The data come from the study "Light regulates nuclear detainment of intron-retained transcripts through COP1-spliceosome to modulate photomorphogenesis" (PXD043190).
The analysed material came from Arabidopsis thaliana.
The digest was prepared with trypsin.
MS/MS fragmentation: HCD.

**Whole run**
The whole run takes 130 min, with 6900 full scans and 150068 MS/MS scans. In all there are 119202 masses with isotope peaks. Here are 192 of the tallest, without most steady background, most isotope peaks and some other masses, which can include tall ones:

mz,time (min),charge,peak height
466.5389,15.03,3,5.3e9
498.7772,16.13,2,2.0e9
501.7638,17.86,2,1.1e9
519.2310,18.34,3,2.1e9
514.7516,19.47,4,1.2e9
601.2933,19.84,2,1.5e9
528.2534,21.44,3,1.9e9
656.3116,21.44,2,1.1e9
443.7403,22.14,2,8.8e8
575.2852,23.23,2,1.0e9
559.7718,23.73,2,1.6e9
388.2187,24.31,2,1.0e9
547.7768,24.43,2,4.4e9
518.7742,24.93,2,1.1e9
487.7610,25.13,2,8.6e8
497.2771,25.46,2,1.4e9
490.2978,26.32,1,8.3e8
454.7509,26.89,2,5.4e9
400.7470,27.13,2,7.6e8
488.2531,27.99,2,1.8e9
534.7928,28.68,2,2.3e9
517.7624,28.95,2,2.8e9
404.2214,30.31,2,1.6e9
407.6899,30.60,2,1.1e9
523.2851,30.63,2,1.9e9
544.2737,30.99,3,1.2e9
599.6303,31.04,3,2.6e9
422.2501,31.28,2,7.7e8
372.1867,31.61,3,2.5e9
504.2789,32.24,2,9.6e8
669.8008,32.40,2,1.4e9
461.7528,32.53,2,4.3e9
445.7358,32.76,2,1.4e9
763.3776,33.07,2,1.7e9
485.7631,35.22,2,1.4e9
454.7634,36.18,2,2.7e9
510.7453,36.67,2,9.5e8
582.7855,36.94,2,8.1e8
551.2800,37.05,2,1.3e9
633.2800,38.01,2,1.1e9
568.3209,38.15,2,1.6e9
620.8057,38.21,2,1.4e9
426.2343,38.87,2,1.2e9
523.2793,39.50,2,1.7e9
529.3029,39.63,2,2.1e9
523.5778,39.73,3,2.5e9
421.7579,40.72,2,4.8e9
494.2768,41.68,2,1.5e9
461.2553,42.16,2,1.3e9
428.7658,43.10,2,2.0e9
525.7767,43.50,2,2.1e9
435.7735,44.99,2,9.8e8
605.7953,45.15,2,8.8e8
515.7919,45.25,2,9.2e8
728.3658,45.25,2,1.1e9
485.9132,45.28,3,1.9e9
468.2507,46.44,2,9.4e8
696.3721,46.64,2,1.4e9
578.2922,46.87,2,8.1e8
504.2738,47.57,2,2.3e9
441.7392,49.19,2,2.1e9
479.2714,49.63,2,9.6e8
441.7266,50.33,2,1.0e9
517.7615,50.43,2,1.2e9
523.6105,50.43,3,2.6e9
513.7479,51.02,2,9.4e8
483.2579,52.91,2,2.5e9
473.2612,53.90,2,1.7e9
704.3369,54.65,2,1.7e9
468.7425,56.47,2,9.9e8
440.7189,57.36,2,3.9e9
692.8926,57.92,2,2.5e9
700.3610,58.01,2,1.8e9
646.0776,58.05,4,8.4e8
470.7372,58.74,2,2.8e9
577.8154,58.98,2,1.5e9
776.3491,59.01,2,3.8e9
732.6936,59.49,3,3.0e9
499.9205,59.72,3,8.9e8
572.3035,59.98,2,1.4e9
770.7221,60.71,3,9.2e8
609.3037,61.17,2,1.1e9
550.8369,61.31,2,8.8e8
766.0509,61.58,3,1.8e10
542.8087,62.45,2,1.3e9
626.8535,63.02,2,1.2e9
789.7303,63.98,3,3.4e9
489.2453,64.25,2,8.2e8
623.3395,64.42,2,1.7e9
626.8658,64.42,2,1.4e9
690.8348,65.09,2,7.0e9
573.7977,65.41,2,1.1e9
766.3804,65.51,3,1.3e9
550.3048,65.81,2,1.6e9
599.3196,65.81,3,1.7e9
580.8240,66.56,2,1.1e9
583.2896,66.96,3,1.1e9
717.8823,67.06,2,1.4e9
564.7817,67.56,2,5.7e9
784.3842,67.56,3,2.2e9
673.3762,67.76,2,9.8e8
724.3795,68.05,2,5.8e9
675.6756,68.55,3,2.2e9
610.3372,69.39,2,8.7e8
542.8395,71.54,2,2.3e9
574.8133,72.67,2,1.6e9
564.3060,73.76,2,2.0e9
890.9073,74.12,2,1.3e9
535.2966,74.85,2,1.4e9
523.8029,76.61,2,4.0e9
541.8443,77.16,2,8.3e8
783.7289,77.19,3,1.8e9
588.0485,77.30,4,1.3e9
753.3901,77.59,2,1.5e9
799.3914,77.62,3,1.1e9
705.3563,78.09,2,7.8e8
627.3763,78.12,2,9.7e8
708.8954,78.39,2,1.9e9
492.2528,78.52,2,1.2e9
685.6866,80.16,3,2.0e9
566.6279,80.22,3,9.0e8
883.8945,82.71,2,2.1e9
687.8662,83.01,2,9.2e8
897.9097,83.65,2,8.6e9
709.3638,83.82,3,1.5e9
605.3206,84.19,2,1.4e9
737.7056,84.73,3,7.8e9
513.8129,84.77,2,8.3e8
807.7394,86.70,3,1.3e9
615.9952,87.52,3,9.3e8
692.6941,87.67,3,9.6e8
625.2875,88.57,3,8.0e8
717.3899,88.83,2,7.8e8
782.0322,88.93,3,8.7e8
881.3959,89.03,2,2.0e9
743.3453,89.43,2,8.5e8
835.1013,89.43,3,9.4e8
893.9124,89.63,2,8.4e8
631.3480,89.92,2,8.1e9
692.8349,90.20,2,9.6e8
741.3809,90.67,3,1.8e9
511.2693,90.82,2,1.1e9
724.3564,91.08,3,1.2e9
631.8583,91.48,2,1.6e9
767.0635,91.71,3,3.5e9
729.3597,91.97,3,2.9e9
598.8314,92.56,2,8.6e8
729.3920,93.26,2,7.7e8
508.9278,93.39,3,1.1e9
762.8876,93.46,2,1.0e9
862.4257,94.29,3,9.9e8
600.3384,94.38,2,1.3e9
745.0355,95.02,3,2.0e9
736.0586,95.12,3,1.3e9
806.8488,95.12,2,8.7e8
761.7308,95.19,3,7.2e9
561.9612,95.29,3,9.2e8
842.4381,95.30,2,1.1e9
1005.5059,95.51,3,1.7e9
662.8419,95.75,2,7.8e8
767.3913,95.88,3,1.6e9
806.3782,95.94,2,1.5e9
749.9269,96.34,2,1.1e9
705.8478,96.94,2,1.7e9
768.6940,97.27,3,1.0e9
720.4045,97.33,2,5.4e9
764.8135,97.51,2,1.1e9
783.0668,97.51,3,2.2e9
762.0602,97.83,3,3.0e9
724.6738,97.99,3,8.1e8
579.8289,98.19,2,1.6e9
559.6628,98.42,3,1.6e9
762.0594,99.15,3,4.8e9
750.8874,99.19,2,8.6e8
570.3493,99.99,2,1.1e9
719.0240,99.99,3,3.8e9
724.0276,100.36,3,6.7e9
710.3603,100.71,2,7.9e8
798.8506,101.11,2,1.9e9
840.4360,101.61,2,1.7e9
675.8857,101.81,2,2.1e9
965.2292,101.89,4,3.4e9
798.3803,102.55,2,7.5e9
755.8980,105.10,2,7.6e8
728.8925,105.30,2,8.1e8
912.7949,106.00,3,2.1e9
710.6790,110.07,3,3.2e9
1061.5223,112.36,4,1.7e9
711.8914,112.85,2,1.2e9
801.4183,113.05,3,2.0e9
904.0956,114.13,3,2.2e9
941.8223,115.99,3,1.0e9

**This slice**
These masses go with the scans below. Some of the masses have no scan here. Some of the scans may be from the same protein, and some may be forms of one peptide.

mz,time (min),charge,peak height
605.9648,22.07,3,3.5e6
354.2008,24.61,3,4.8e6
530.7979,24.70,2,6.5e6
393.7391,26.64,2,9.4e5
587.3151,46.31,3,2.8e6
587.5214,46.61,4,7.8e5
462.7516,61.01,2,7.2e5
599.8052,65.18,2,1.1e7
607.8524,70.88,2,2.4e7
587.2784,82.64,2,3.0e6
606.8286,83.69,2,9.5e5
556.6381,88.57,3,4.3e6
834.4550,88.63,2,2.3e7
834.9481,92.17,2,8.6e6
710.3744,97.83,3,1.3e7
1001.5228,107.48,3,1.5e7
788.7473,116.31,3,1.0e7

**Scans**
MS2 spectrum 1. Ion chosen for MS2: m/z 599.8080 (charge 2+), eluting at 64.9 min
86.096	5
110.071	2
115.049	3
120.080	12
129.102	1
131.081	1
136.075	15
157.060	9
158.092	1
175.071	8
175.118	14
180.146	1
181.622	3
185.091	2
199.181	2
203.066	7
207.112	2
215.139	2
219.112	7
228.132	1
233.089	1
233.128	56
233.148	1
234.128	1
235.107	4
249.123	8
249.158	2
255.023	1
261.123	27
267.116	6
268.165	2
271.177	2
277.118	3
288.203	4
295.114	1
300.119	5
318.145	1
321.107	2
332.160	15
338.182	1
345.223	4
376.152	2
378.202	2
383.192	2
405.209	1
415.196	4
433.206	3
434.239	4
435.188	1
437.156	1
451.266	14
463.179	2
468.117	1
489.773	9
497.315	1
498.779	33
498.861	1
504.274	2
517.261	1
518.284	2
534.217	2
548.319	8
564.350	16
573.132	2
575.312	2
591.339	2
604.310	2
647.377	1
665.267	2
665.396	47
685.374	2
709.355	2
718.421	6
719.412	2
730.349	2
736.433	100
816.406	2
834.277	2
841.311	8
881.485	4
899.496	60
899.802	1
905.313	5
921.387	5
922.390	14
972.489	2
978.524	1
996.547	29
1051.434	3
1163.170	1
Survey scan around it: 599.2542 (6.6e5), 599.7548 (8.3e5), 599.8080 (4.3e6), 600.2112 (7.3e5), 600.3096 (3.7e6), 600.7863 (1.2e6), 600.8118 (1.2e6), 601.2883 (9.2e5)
Assignments: y1 175.118, y2 288.203, y3 451.266, y4 564.350, y5 665.396, y6 736.433, y7 899.496, y8 996.547, y8++ 498.779, b2 203.066, b3 300.119, b4 463.179, b5 534.217, y1-NH3 158.092, y2-NH3 271.177, y3-NH3 434.239, y6-H2O 718.421, y6-NH3 719.412, y7-H2O 881.485, y8-H2O++ 489.773, a2 175.071, a4 435.188, internal YA-CO 207.112, internal TI 215.139, internal PY-CO 233.128, internal YA 235.107, internal PY 261.123, internal PYA 332.160, internal DPY 376.152, internal TIY 378.202, internal PYAT 433.206, internal PYATIY 709.355, L/I immonium 86.096, Y immonium 136.075
Sequences that fit: {"SDPYATIYIR": "almost certain"}
Source protein: Calcium-dependent lipid-binding protein (CLB, Q9LEX1)

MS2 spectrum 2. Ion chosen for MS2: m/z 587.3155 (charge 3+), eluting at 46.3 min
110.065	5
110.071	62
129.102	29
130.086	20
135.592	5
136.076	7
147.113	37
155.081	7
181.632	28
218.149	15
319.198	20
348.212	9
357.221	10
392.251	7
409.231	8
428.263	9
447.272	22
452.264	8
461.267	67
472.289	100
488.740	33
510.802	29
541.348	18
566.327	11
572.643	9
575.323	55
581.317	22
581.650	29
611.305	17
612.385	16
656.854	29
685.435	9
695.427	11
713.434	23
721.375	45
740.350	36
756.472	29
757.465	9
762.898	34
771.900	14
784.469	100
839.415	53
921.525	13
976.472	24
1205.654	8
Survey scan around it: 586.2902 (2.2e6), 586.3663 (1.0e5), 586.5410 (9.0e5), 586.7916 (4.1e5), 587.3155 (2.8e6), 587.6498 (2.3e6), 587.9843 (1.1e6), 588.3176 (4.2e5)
Assignments: y1 147.113, y2 218.149, y3 319.198, y5 611.305, y6 740.350, y7 839.415, y8 976.472, y8++ 488.740, b4 428.263, b5 541.348, b6 612.385, b7 713.434, b7++ 357.221, b8 784.469, b9 921.525, b9++ 461.267, b10++ 510.802, b11++ 575.323, b12++ 656.854, b13++ 721.375, b14++ 771.900, y1-H2O 129.102, y1-NH3 130.086, b7-H2O 695.427, b7-H2O++ 348.212, b9-H2O++ 452.264, b11-H2O++ 566.327, b14-H2O++ 762.898, a7 685.435, a8 756.472, prec-H2O+++ 581.317, prec-NH3+++ 581.650, H immonium 110.071, Y immonium 136.076
Sequences that fit: {"RGITIATAHVEYETAK": "almost certain"}
Source protein: Elongation factor Tu, mitochondrial (TUFA, Q9ZT91)

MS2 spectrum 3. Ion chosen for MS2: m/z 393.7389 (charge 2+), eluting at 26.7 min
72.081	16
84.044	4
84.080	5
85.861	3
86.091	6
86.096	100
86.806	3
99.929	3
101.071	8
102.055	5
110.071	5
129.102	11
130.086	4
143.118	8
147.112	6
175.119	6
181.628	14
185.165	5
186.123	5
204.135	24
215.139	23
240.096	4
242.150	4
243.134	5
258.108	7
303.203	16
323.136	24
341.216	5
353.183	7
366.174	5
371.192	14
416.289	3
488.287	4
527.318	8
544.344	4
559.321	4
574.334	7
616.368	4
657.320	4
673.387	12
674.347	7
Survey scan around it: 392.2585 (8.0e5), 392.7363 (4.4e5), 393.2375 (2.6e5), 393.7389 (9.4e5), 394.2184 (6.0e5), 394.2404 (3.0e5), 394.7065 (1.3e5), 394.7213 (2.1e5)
Assignments: y1 147.112, y4 416.289, y5 544.344, y6 673.387, b2 243.134, b3 371.192, y1-H2O 129.102, y1-NH3 130.086, y5-NH3 527.318, b3-H2O 353.183, a2 215.139, internal EQ-H2O 240.096, internal EQ 258.108, V immonium 72.081, E-H2O immonium 84.044, K-NH3 immonium 84.080, L/I immonium 86.096, Q immonium 101.071, E immonium 102.055
Sequences that fit: {"IEQGVIK": "about even"}
Source protein: Elongation factor Tu, mitochondrial (TUFA, Q9ZT91), if the peptide is right

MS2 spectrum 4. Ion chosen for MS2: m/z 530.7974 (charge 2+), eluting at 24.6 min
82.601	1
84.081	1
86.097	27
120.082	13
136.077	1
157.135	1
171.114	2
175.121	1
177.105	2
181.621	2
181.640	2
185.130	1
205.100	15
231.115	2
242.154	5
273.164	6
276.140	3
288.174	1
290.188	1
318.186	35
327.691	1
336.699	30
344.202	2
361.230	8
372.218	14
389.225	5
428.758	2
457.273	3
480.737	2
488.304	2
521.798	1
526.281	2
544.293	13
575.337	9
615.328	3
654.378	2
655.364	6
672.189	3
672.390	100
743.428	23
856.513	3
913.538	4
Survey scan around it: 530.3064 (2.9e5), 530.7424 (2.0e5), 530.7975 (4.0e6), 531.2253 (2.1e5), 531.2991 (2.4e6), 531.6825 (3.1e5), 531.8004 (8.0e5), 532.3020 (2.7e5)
Assignments: y4 488.304, y5 575.337, y5++ 288.174, y6 672.390, y6++ 336.699, y7 743.428, y7++ 372.218, y8 856.513, y8++ 428.758, y9 913.538, y9++ 457.273, b2 205.100, b3 318.186, b4 389.225, y6-H2O 654.378, y6-NH3 655.364, y6-H2O++ 327.691, a2 177.105, a3 290.188, a4 361.230, prec-H2O++ 521.798, internal LA-CO 157.135, internal GL 171.114, internal LA 185.130, internal GLA 242.154, internal PSANR 526.281, K-NH3 immonium 84.081, L/I immonium 86.097, F immonium 120.082
Sequences that fit: {"FGLAPSANRK": "almost certain"}
Source protein: Photosystem I reaction center subunit psaK, chloroplastic (PSAK, Q9SUI5)

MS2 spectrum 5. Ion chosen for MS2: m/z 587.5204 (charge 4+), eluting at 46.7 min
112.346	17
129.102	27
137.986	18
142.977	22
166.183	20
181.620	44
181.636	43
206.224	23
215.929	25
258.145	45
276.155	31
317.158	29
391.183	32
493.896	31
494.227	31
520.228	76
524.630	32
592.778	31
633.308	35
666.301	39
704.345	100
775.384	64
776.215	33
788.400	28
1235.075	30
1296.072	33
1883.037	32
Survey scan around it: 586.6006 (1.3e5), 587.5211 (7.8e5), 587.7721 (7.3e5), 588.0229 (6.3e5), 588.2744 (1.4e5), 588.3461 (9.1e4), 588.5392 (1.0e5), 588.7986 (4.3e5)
Assignments: y2 276.155, y3 391.183, y4 520.228, y5 633.308, y5++ 317.158, y6 704.345, y7 775.384, b5 666.301, b9++ 592.778, y1-H2O 129.102, y2-H2O 258.145
Sequences that fit: {"VHYHEFNKEEQMAALEDEK": "highly likely"}
Source protein: Calcium-dependent lipid-binding protein (CLB, Q9LEX1)

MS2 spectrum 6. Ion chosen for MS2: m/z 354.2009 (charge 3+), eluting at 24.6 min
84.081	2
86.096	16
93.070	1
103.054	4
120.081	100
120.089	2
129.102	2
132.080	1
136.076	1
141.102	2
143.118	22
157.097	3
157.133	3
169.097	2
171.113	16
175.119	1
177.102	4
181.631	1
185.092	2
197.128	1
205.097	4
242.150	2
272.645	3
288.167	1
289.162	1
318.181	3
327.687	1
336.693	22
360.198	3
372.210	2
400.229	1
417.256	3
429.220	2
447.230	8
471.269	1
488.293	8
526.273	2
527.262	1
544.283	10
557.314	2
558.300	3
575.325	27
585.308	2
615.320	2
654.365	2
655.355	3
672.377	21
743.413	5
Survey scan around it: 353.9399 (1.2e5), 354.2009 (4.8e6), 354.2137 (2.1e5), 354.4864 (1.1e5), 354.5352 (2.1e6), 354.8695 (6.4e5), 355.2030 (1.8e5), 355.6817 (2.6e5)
Same neutral mass as scan 4, in a different charge state and at about the same time. The peaks in common include that scan's b3, y4, y5, y5++, y6, y6++, y7 and y7++.
Assignments: y3 417.256, y4 488.293, y5 575.325, y5++ 288.167, y6 672.377, y6++ 336.693, y7 743.413, y7++ 372.210, b2 205.097, b3 318.181, y1-H2O 129.102, y3-NH3 400.229, y4-NH3 471.269, y5-H2O 557.314, y5-NH3 558.300, y6-H2O 654.365, y6-NH3 655.355, y6-H2O++ 327.687, a2 177.102, internal AP-CO 141.102, internal GL-CO 143.118, internal PS-CO 157.097, internal AP 169.097, internal GL 171.113, internal PS 185.092, internal GLA 242.150, internal SANR 429.220, internal PSANR 526.273, K-NH3 immonium 84.081, L/I immonium 86.096, F immonium 120.081
Sequences that fit: {"FGLAPSANRK": "almost certain"}
Source protein: Photosystem I reaction center subunit psaK, chloroplastic (PSAK, Q9SUI5)

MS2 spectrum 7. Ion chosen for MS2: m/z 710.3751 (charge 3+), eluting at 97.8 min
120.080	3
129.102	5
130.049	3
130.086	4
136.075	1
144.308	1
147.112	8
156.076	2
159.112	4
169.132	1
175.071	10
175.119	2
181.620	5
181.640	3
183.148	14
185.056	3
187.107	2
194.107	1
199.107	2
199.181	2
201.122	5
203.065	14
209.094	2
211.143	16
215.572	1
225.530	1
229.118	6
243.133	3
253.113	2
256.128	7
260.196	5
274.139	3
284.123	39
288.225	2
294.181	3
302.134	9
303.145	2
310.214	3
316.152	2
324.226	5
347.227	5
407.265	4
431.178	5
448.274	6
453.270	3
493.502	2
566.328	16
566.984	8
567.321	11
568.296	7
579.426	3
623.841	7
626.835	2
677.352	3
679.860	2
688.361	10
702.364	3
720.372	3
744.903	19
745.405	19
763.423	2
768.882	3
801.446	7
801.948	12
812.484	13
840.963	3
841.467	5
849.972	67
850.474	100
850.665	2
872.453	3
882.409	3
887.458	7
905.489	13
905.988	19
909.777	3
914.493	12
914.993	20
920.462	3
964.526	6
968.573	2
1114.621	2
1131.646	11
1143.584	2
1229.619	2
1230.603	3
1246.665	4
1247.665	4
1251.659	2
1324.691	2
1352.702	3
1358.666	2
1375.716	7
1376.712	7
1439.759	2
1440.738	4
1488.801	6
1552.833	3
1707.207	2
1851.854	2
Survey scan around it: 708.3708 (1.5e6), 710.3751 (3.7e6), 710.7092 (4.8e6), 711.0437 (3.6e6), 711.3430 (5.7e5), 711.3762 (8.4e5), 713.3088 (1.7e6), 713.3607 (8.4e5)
Assignments: y1 147.112, y2 260.196, y3 347.227, y4 448.274, y8 812.484, y10 1131.646, y10++ 566.328, y11 1246.665, y11++ 623.841, y12 1375.716, y12++ 688.361, y13 1488.801, y13++ 744.903, y14++ 801.446, y15++ 849.972, y16++ 914.493, b2 203.065, b3 302.134, b4 431.178, y1-H2O 129.102, y1-NH3 130.086, y10-NH3 1114.621, y15-H2O++ 840.963, y16-H2O++ 905.489, y16-NH3++ 905.988, b2-H2O 185.056, b3-H2O 284.123, a2 175.071, a3 274.139, internal SV-CO 159.112, internal PL-CO 183.148, internal SV 187.107, internal SL 201.122, internal PL 211.143, internal VE 229.118, internal LE 243.133, internal PLL 324.226, internal EPLL 453.270, internal PLLED 568.296, Y immonium 136.075, y13++ isotope 745.405, y14++ isotope 801.948, y15-H2O++ isotope 841.467, y15++ isotope 850.474, y16++ isotope 914.993, y11 isotope 1247.665, y12 isotope 1376.712
Sequences that fit: {"DSVEPLLEDYRPPGITSLK": "almost certain"}
Source protein: Calcium-dependent lipid-binding protein (CLB, Q9LEX1)

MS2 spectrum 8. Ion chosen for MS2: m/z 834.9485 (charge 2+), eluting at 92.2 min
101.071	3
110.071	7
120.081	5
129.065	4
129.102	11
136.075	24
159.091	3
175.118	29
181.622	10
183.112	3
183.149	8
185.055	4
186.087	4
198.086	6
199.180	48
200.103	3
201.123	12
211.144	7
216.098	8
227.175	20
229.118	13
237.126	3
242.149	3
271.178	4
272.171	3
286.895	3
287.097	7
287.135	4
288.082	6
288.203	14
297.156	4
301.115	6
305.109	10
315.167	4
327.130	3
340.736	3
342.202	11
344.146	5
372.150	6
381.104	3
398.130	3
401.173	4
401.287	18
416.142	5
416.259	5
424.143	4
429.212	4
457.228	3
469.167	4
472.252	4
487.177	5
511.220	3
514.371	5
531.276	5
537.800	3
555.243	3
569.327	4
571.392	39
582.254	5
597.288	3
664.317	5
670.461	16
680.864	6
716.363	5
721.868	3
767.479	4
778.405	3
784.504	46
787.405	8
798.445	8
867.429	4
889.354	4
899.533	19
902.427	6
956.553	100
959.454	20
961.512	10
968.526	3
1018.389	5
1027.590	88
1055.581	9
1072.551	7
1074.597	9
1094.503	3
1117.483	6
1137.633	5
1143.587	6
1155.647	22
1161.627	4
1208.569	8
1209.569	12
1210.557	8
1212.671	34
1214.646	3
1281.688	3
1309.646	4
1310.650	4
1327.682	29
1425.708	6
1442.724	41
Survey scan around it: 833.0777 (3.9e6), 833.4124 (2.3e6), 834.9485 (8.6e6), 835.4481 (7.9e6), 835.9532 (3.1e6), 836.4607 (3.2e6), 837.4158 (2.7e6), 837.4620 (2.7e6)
Assignments: y1 175.118, y2 288.203, y3 401.287, y4 514.371, y5 571.392, y6 670.461, y7 784.504, y8 899.533, y9 956.553, y10 1027.590, y11 1155.647, y12 1212.671, y14 1442.724, y14++ 721.868, y15++ 778.405, b2 227.175, b3 342.202, b4 457.228, y2-NH3 271.178, y7-NH3 767.479, y11-H2O 1137.633, y11-H2O++ 569.327, y14-NH3 1425.708, a2 199.180, internal AG 129.065, internal GQ 186.087, internal QA 200.103, internal LD-CO 201.123, internal LD 229.118, internal GDN 287.097, internal DN(deam)G 288.082, internal N(deam)GQ 301.115, internal LDN(deam) 344.146, internal N(deam)GQA 372.150, internal DN(deam)GQ 416.142, Q immonium 101.071
Sequences that fit: {"ILDN(deam)GQAGDNVGLLLR": "almost certain"}
Source protein: Elongation factor Tu, mitochondrial (TUFA, Q9ZT91)

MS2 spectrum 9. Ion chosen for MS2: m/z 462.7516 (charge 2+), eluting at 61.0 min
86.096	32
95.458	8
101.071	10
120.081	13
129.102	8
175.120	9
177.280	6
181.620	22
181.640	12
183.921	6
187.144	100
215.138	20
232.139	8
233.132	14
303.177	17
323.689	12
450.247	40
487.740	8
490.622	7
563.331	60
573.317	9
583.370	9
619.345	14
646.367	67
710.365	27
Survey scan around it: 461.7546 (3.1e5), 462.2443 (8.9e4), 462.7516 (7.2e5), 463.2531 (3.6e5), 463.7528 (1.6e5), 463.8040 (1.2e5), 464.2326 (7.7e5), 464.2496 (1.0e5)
Assignments: y1 175.120, y2 232.139, y3 303.177, y4 450.247, y5 563.331, y6 710.365, b2 215.138, y6-CH4SO 646.367, a2 187.144, L/I immonium 86.096, F immonium 120.081
Sequences that fit: {"TLM(ox)LFAGR": "almost certain"}
Source protein: Photosystem I reaction center subunit psaK, chloroplastic (PSAK, Q9SUI5)

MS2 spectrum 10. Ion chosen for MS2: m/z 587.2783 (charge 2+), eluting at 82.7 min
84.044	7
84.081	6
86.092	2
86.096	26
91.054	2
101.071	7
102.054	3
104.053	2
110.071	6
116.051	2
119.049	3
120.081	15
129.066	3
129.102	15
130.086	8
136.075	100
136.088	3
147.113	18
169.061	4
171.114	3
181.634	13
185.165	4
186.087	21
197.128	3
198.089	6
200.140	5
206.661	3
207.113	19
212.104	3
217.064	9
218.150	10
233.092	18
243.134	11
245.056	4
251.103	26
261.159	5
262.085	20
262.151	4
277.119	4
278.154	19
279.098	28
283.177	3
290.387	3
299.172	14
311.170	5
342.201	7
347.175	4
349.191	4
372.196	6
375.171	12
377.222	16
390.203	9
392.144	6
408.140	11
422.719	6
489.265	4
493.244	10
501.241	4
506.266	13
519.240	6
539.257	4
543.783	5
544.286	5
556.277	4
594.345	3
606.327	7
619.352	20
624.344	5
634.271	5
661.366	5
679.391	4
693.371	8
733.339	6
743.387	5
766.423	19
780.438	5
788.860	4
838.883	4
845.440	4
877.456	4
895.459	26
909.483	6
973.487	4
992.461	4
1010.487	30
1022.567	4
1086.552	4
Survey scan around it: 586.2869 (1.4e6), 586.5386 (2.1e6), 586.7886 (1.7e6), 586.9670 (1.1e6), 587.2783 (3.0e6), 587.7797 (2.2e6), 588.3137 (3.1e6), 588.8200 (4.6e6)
Assignments: y1 147.113, y2 278.154, y3 377.222, y4 506.266, y5 619.352, y6 766.423, y7 895.459, y8 1010.487, b2 279.098, b3 408.140, y1-H2O 129.102, y1-NH3 130.086, y7-H2O 877.456, a2 251.103, internal LE 243.134, internal FL 261.159, internal EF 277.119, internal LEV 342.201, internal EFL 390.203, internal DEF 392.144, E-H2O immonium 84.044, K-NH3 immonium 84.081, L/I immonium 86.096, E immonium 102.054, M immonium 104.053, F immonium 120.081, Y immonium 136.075
Sequences that fit: {"YDEFLEVMK": "almost certain"}
Source protein: Paired amphipathic helix protein Sin3-like 3 (SNL3, O48686) (or a close relative)

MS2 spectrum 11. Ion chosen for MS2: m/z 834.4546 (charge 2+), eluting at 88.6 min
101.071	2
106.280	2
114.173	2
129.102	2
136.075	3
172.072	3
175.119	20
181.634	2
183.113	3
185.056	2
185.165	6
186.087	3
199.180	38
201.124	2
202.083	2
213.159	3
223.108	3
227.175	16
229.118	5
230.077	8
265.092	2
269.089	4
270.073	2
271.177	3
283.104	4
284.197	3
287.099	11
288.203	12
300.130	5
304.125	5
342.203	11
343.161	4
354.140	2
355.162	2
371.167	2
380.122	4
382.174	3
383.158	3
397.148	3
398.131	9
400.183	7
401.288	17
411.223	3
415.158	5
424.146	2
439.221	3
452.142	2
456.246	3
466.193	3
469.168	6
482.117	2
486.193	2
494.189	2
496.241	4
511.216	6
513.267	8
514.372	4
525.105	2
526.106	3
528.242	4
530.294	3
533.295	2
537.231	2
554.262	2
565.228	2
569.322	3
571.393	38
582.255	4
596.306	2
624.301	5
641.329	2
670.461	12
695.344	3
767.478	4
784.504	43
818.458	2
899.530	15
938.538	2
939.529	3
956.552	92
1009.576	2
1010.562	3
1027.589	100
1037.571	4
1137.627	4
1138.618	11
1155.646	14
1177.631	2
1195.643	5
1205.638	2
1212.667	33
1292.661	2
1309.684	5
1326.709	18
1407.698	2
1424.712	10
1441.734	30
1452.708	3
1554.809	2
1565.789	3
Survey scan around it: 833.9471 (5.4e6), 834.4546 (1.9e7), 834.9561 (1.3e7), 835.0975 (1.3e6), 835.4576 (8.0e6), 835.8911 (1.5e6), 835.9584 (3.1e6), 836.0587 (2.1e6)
Relative to scan 8, the neutral mass is about 0.99 Da lighter. The peaks in common include scan 8's y5, y6, y7, y8, y9, y10, y11 and y12. Shifted by that mass: that scan's b4 to 456.246, y14 to 1441.734.
Assignments: y1 175.119, y2 288.203, y3 401.288, y4 514.372, y5 571.393, y6 670.461, y7 784.504, y8 899.530, y9 956.552, y10 1027.589, y11 1155.646, y12 1212.667, y13 1326.709, y14 1441.734, b2 227.175, b3 342.203, b4 456.246, b5 513.267, b6 641.329, y2-NH3 271.177, y7-NH3 767.478, y9-H2O 938.538, y9-NH3 939.529, y10-H2O 1009.576, y10-NH3 1010.562, y11-H2O 1137.627, y11-NH3 1138.618, y11-H2O++ 569.322, y12-NH3 1195.643, y13-NH3 1309.684, y14-NH3 1424.712, b4-NH3 439.221, b5-NH3 496.241, b6-NH3 624.301, a2 199.180, internal NG 172.072, internal GQ 186.087, internal LD-CO 201.124, internal DN-CO 202.083, internal LD 229.118, internal DN 230.077, internal GLL 284.197, internal DNG 287.099, internal NGQ 300.130, internal LDN 343.161, internal NGQA 371.167, internal LDNG 400.183, internal DNGQ 415.158, Q immonium 101.071
Sequences that fit: {"ILDNGQAGDNVGLLLR": "almost certain"}
Source protein: Elongation factor Tu, mitochondrial (TUFA, Q9ZT91)

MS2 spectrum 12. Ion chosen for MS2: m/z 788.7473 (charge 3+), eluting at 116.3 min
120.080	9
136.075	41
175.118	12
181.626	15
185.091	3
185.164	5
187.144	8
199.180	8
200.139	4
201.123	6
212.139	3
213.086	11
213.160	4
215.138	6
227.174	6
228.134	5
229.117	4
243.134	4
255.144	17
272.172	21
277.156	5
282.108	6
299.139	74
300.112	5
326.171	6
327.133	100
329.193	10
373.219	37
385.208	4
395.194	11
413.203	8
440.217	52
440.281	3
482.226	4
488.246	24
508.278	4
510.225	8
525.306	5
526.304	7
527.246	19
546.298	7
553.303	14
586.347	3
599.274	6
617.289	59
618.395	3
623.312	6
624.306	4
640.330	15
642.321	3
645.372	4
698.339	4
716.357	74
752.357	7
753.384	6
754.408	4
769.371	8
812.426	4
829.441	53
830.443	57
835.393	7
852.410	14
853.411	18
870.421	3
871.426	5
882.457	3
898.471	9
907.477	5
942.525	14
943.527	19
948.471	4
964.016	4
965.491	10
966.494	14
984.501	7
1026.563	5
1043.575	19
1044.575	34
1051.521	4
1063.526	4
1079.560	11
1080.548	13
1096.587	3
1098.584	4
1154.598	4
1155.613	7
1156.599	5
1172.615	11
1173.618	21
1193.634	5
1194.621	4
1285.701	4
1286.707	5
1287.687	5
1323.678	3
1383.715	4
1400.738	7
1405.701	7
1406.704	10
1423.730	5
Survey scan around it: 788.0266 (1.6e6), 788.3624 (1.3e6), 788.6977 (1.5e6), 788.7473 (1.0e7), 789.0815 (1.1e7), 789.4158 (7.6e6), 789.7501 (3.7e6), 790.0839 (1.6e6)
Assignments: y1 175.118, y2 272.172, y3 373.219, y4 488.246, y5 617.289, y6 716.357, y7 829.441, y8 942.525, y9 1043.575, y10 1172.615, y11 1285.701, b2 327.133, b3 440.217, b4 553.303, b7 852.410, b8 965.491, y2-NH3 255.144, y5-H2O 599.274, y10-H2O 1154.598, b12-NH3 1405.701, a2 299.139, a4 525.306, internal PD-CO 185.091, internal LV-CO 185.164, internal TL-CO 187.144, internal IL-CO 199.180, internal LN-CO 200.139, internal SL 201.123, internal PD 213.086, internal LV 213.160, internal TL 215.138, internal IL 227.174, internal LN 228.134, internal VE 229.117, internal LE 243.134, internal YI 277.156, internal LPD 326.171, internal LPDS 413.203, internal PDSLN 527.246, internal PDSLNL 640.330, Y immonium 136.075, y11 isotope 1286.707, b12-NH3 isotope 1406.704
Sequences that fit: {"YYILPDSLNLETLLVEDTPR": "almost certain"}
Source protein: Small nuclear ribonucleoprotein SmD1b (SMD1B, Q9SY09) (or a close relative)

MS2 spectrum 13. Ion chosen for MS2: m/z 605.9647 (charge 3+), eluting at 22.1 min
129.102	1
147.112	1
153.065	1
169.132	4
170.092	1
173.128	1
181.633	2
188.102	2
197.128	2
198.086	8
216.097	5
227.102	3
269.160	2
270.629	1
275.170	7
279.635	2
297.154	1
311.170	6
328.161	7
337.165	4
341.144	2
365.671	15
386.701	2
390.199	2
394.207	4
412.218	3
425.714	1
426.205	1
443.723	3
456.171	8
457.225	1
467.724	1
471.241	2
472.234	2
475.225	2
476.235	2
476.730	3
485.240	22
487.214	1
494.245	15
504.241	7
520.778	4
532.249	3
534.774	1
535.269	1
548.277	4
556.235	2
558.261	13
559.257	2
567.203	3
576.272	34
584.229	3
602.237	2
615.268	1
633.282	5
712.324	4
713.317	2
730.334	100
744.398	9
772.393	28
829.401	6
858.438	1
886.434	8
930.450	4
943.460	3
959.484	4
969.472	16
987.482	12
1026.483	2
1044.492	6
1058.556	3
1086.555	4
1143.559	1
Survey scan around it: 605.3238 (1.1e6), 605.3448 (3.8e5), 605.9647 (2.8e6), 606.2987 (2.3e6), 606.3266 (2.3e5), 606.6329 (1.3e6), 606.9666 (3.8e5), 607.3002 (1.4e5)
Assignments: y1 147.112, y3 275.170, y4 390.199, y5 504.241, y6 633.282, y7 730.334, y7++ 365.671, y8 829.401, y9 930.450, y10 1044.492, y11 1143.559, b5 475.225, b6 576.272, b7++ 337.165, b8 772.393, b8++ 386.701, b9 886.434, b9++ 443.723, b10 987.482, b10++ 494.245, b11 1086.555, y1-H2O 129.102, y5-NH3 487.214, y6-H2O 615.268, y7-H2O 712.324, y10-H2O 1026.483, b6-H2O 558.261, b6-H2O++ 279.635, b7-H2O++ 328.161, b10-H2O 969.472, b10-H2O++ 485.240, b11-H2O++ 534.774, b11-NH3++ 535.269, a6 548.277, a8 744.398, a9 858.438, a10 959.484, a11 1058.556, internal PV-CO 169.132, internal NT-CO 188.102, internal PV 197.128, internal NT-H2O 198.086, internal NT 216.097, internal PE 227.102, internal PVN 311.170, internal PEN 341.144, internal TPVN 412.218, internal PEND 456.171, internal PENDGA 584.229
Sequences that fit: {"RSGSSTPVNTVPENDGAK": "almost certain"}
Source protein: Calcium-dependent lipid-binding protein (CLB, Q9LEX1)

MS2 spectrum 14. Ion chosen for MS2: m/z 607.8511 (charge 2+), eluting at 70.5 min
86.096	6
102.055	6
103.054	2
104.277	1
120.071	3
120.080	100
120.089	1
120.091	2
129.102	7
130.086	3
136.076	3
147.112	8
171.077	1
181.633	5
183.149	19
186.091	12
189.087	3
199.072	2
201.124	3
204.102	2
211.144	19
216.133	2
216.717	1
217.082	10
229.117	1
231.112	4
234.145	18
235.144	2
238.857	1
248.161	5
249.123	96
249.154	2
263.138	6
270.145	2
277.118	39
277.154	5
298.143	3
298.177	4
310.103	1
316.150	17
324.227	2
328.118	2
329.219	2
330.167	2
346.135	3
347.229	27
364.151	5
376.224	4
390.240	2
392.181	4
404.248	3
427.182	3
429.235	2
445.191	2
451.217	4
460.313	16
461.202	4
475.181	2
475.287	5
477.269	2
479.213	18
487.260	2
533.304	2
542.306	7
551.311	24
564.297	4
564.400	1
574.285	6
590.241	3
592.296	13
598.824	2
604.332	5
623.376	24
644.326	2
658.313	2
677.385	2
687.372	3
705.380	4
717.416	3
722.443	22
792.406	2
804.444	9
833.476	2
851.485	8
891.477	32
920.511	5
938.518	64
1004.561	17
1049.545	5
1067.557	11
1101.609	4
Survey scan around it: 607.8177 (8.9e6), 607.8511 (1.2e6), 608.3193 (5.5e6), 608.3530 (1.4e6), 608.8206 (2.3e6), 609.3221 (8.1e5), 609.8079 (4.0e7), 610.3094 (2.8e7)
Assignments: y1 147.112, y2 248.161, y3 347.229, y4 404.248, y5 475.287, y6 604.332, y7 717.416, y8 804.444, y9 891.477, y10 1004.561, y11 1101.609, y11++ 551.311, b2 211.144, b3 324.227, y1-H2O 129.102, y1-NH3 130.086, y3-H2O 329.219, y11-H2O++ 542.306, a2 183.149, internal PLS 298.177, internal SLE 330.167, L/I immonium 86.096, E immonium 102.055
Sequences that fit: {"LPLSSLEAGVTK": "almost certain"}
Source protein: Calcium-dependent lipid-binding protein (CLB, Q9LEX1)

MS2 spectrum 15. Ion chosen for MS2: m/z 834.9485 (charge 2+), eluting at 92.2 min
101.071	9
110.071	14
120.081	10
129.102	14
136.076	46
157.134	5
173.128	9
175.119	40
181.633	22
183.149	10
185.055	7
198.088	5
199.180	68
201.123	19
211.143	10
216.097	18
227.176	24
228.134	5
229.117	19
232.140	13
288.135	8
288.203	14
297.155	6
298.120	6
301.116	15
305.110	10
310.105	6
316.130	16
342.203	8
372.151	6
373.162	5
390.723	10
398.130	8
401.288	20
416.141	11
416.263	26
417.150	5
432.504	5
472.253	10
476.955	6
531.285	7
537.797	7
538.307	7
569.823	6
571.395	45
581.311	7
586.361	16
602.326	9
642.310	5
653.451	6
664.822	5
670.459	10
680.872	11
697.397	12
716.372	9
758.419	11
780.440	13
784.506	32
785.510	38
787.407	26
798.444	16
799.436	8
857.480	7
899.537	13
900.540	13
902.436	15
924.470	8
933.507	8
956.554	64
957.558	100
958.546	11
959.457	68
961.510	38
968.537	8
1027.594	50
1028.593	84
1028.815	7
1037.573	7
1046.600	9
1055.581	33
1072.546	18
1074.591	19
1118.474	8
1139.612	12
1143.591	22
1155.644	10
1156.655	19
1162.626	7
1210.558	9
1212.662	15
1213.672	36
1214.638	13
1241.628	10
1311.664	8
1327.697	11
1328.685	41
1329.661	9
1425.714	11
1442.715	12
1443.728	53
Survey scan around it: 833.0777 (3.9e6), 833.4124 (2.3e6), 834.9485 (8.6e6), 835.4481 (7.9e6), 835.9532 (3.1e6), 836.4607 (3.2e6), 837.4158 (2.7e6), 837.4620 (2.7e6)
The same precursor as scan 8 and at about the same time. The peaks in common include scan 8's y6, y7, y8, y9, y10, y11, y12 and y14.
Assignments: y1 175.119, y2 288.203, y3 401.288, y5 571.395, y6 670.459, y7 784.506, y8 899.537, y9 956.554, y10 1027.594, y11 1155.644, y12 1212.662, y13 1327.697, y14 1442.715, b2 227.176, b3 342.203, b6 642.310, y11-NH3++ 569.823, y14-NH3 1425.714, a2 199.180, internal N(deam)GQ 301.116, internal N(deam)GQA 372.151, internal DN(deam)GQ 416.141, Q immonium 101.071, y8 isotope 900.540
Sequences that fit: {"ILDN(deam)GQAGDNVGLLLR": "almost certain"}
Source protein: Elongation factor Tu, mitochondrial (TUFA, Q9ZT91)

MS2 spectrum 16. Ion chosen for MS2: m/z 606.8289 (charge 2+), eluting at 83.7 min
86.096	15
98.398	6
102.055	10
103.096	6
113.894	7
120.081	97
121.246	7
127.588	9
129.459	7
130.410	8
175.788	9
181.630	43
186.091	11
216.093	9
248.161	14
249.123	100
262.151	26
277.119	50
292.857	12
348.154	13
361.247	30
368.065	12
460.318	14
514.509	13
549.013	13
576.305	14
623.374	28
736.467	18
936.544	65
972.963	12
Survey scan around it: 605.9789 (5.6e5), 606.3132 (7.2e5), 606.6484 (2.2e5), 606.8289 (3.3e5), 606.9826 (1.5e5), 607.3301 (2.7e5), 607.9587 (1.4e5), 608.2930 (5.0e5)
Assignments: y2 248.161, y3 361.247, y4 460.318, y5 623.374, y6 736.467, y8 936.544, b2 277.119, b3 348.154, a2 249.123, L/I immonium 86.096, E immonium 102.055, F immonium 120.081
Sequences that fit: {"FEAEIYVLTK": "almost certain"}
Source protein: Elongation factor Tu, mitochondrial (TUFA, Q9ZT91)

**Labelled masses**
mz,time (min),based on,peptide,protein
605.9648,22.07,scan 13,RSGSSTPVNTVPENDGAK,CLB
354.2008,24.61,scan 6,FGLAPSANRK,PSAK
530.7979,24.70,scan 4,FGLAPSANRK,PSAK
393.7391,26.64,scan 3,IEQGVIK (uncertain),"TUFA, if the peptide is right"
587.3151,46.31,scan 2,RGITIATAHVEYETAK,TUFA
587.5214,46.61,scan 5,VHYHEFNKEEQMAALEDEK,CLB
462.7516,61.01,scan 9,TLM(ox)LFAGR,PSAK
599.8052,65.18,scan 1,SDPYATIYIR,CLB
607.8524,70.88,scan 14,LPLSSLEAGVTK,CLB
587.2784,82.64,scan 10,YDEFLEVMK,SNL3 (or a close relative)
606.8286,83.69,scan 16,FEAEIYVLTK,TUFA
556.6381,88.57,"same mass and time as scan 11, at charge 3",ILDNGQAGDNVGLLLR,TUFA
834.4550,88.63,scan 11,ILDNGQAGDNVGLLLR,TUFA
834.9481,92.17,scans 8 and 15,ILDN(deam)GQAGDNVGLLLR,TUFA
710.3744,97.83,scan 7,DSVEPLLEDYRPPGITSLK,CLB
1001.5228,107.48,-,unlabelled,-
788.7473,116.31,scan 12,YYILPDSLNLETLLVEDTPR,SMD1B (or a close relative)

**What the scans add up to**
- Scans 1, 5, 7, 13 and 14: 5 peptides of Calcium-dependent lipid-binding protein (CLB, Q9LEX1). These scans cover residues 94-112, 284-293, 347-358, 386-404 and 491-508 of its 510 residues.
- Scans 2, 8, 11, 15 and 16: 3 peptides of Elongation factor Tu, mitochondrial (TUFA, Q9ZT91). These scans cover residues 114-129, 325-340 and 365-374 of its 454 residues. Scan 3 may belong here too.
- Scans 4, 6 and 9: 2 peptides of Photosystem I reaction center subunit psaK, chloroplastic (PSAK, Q9SUI5). These scans cover residues 62-79 of its 130 residues.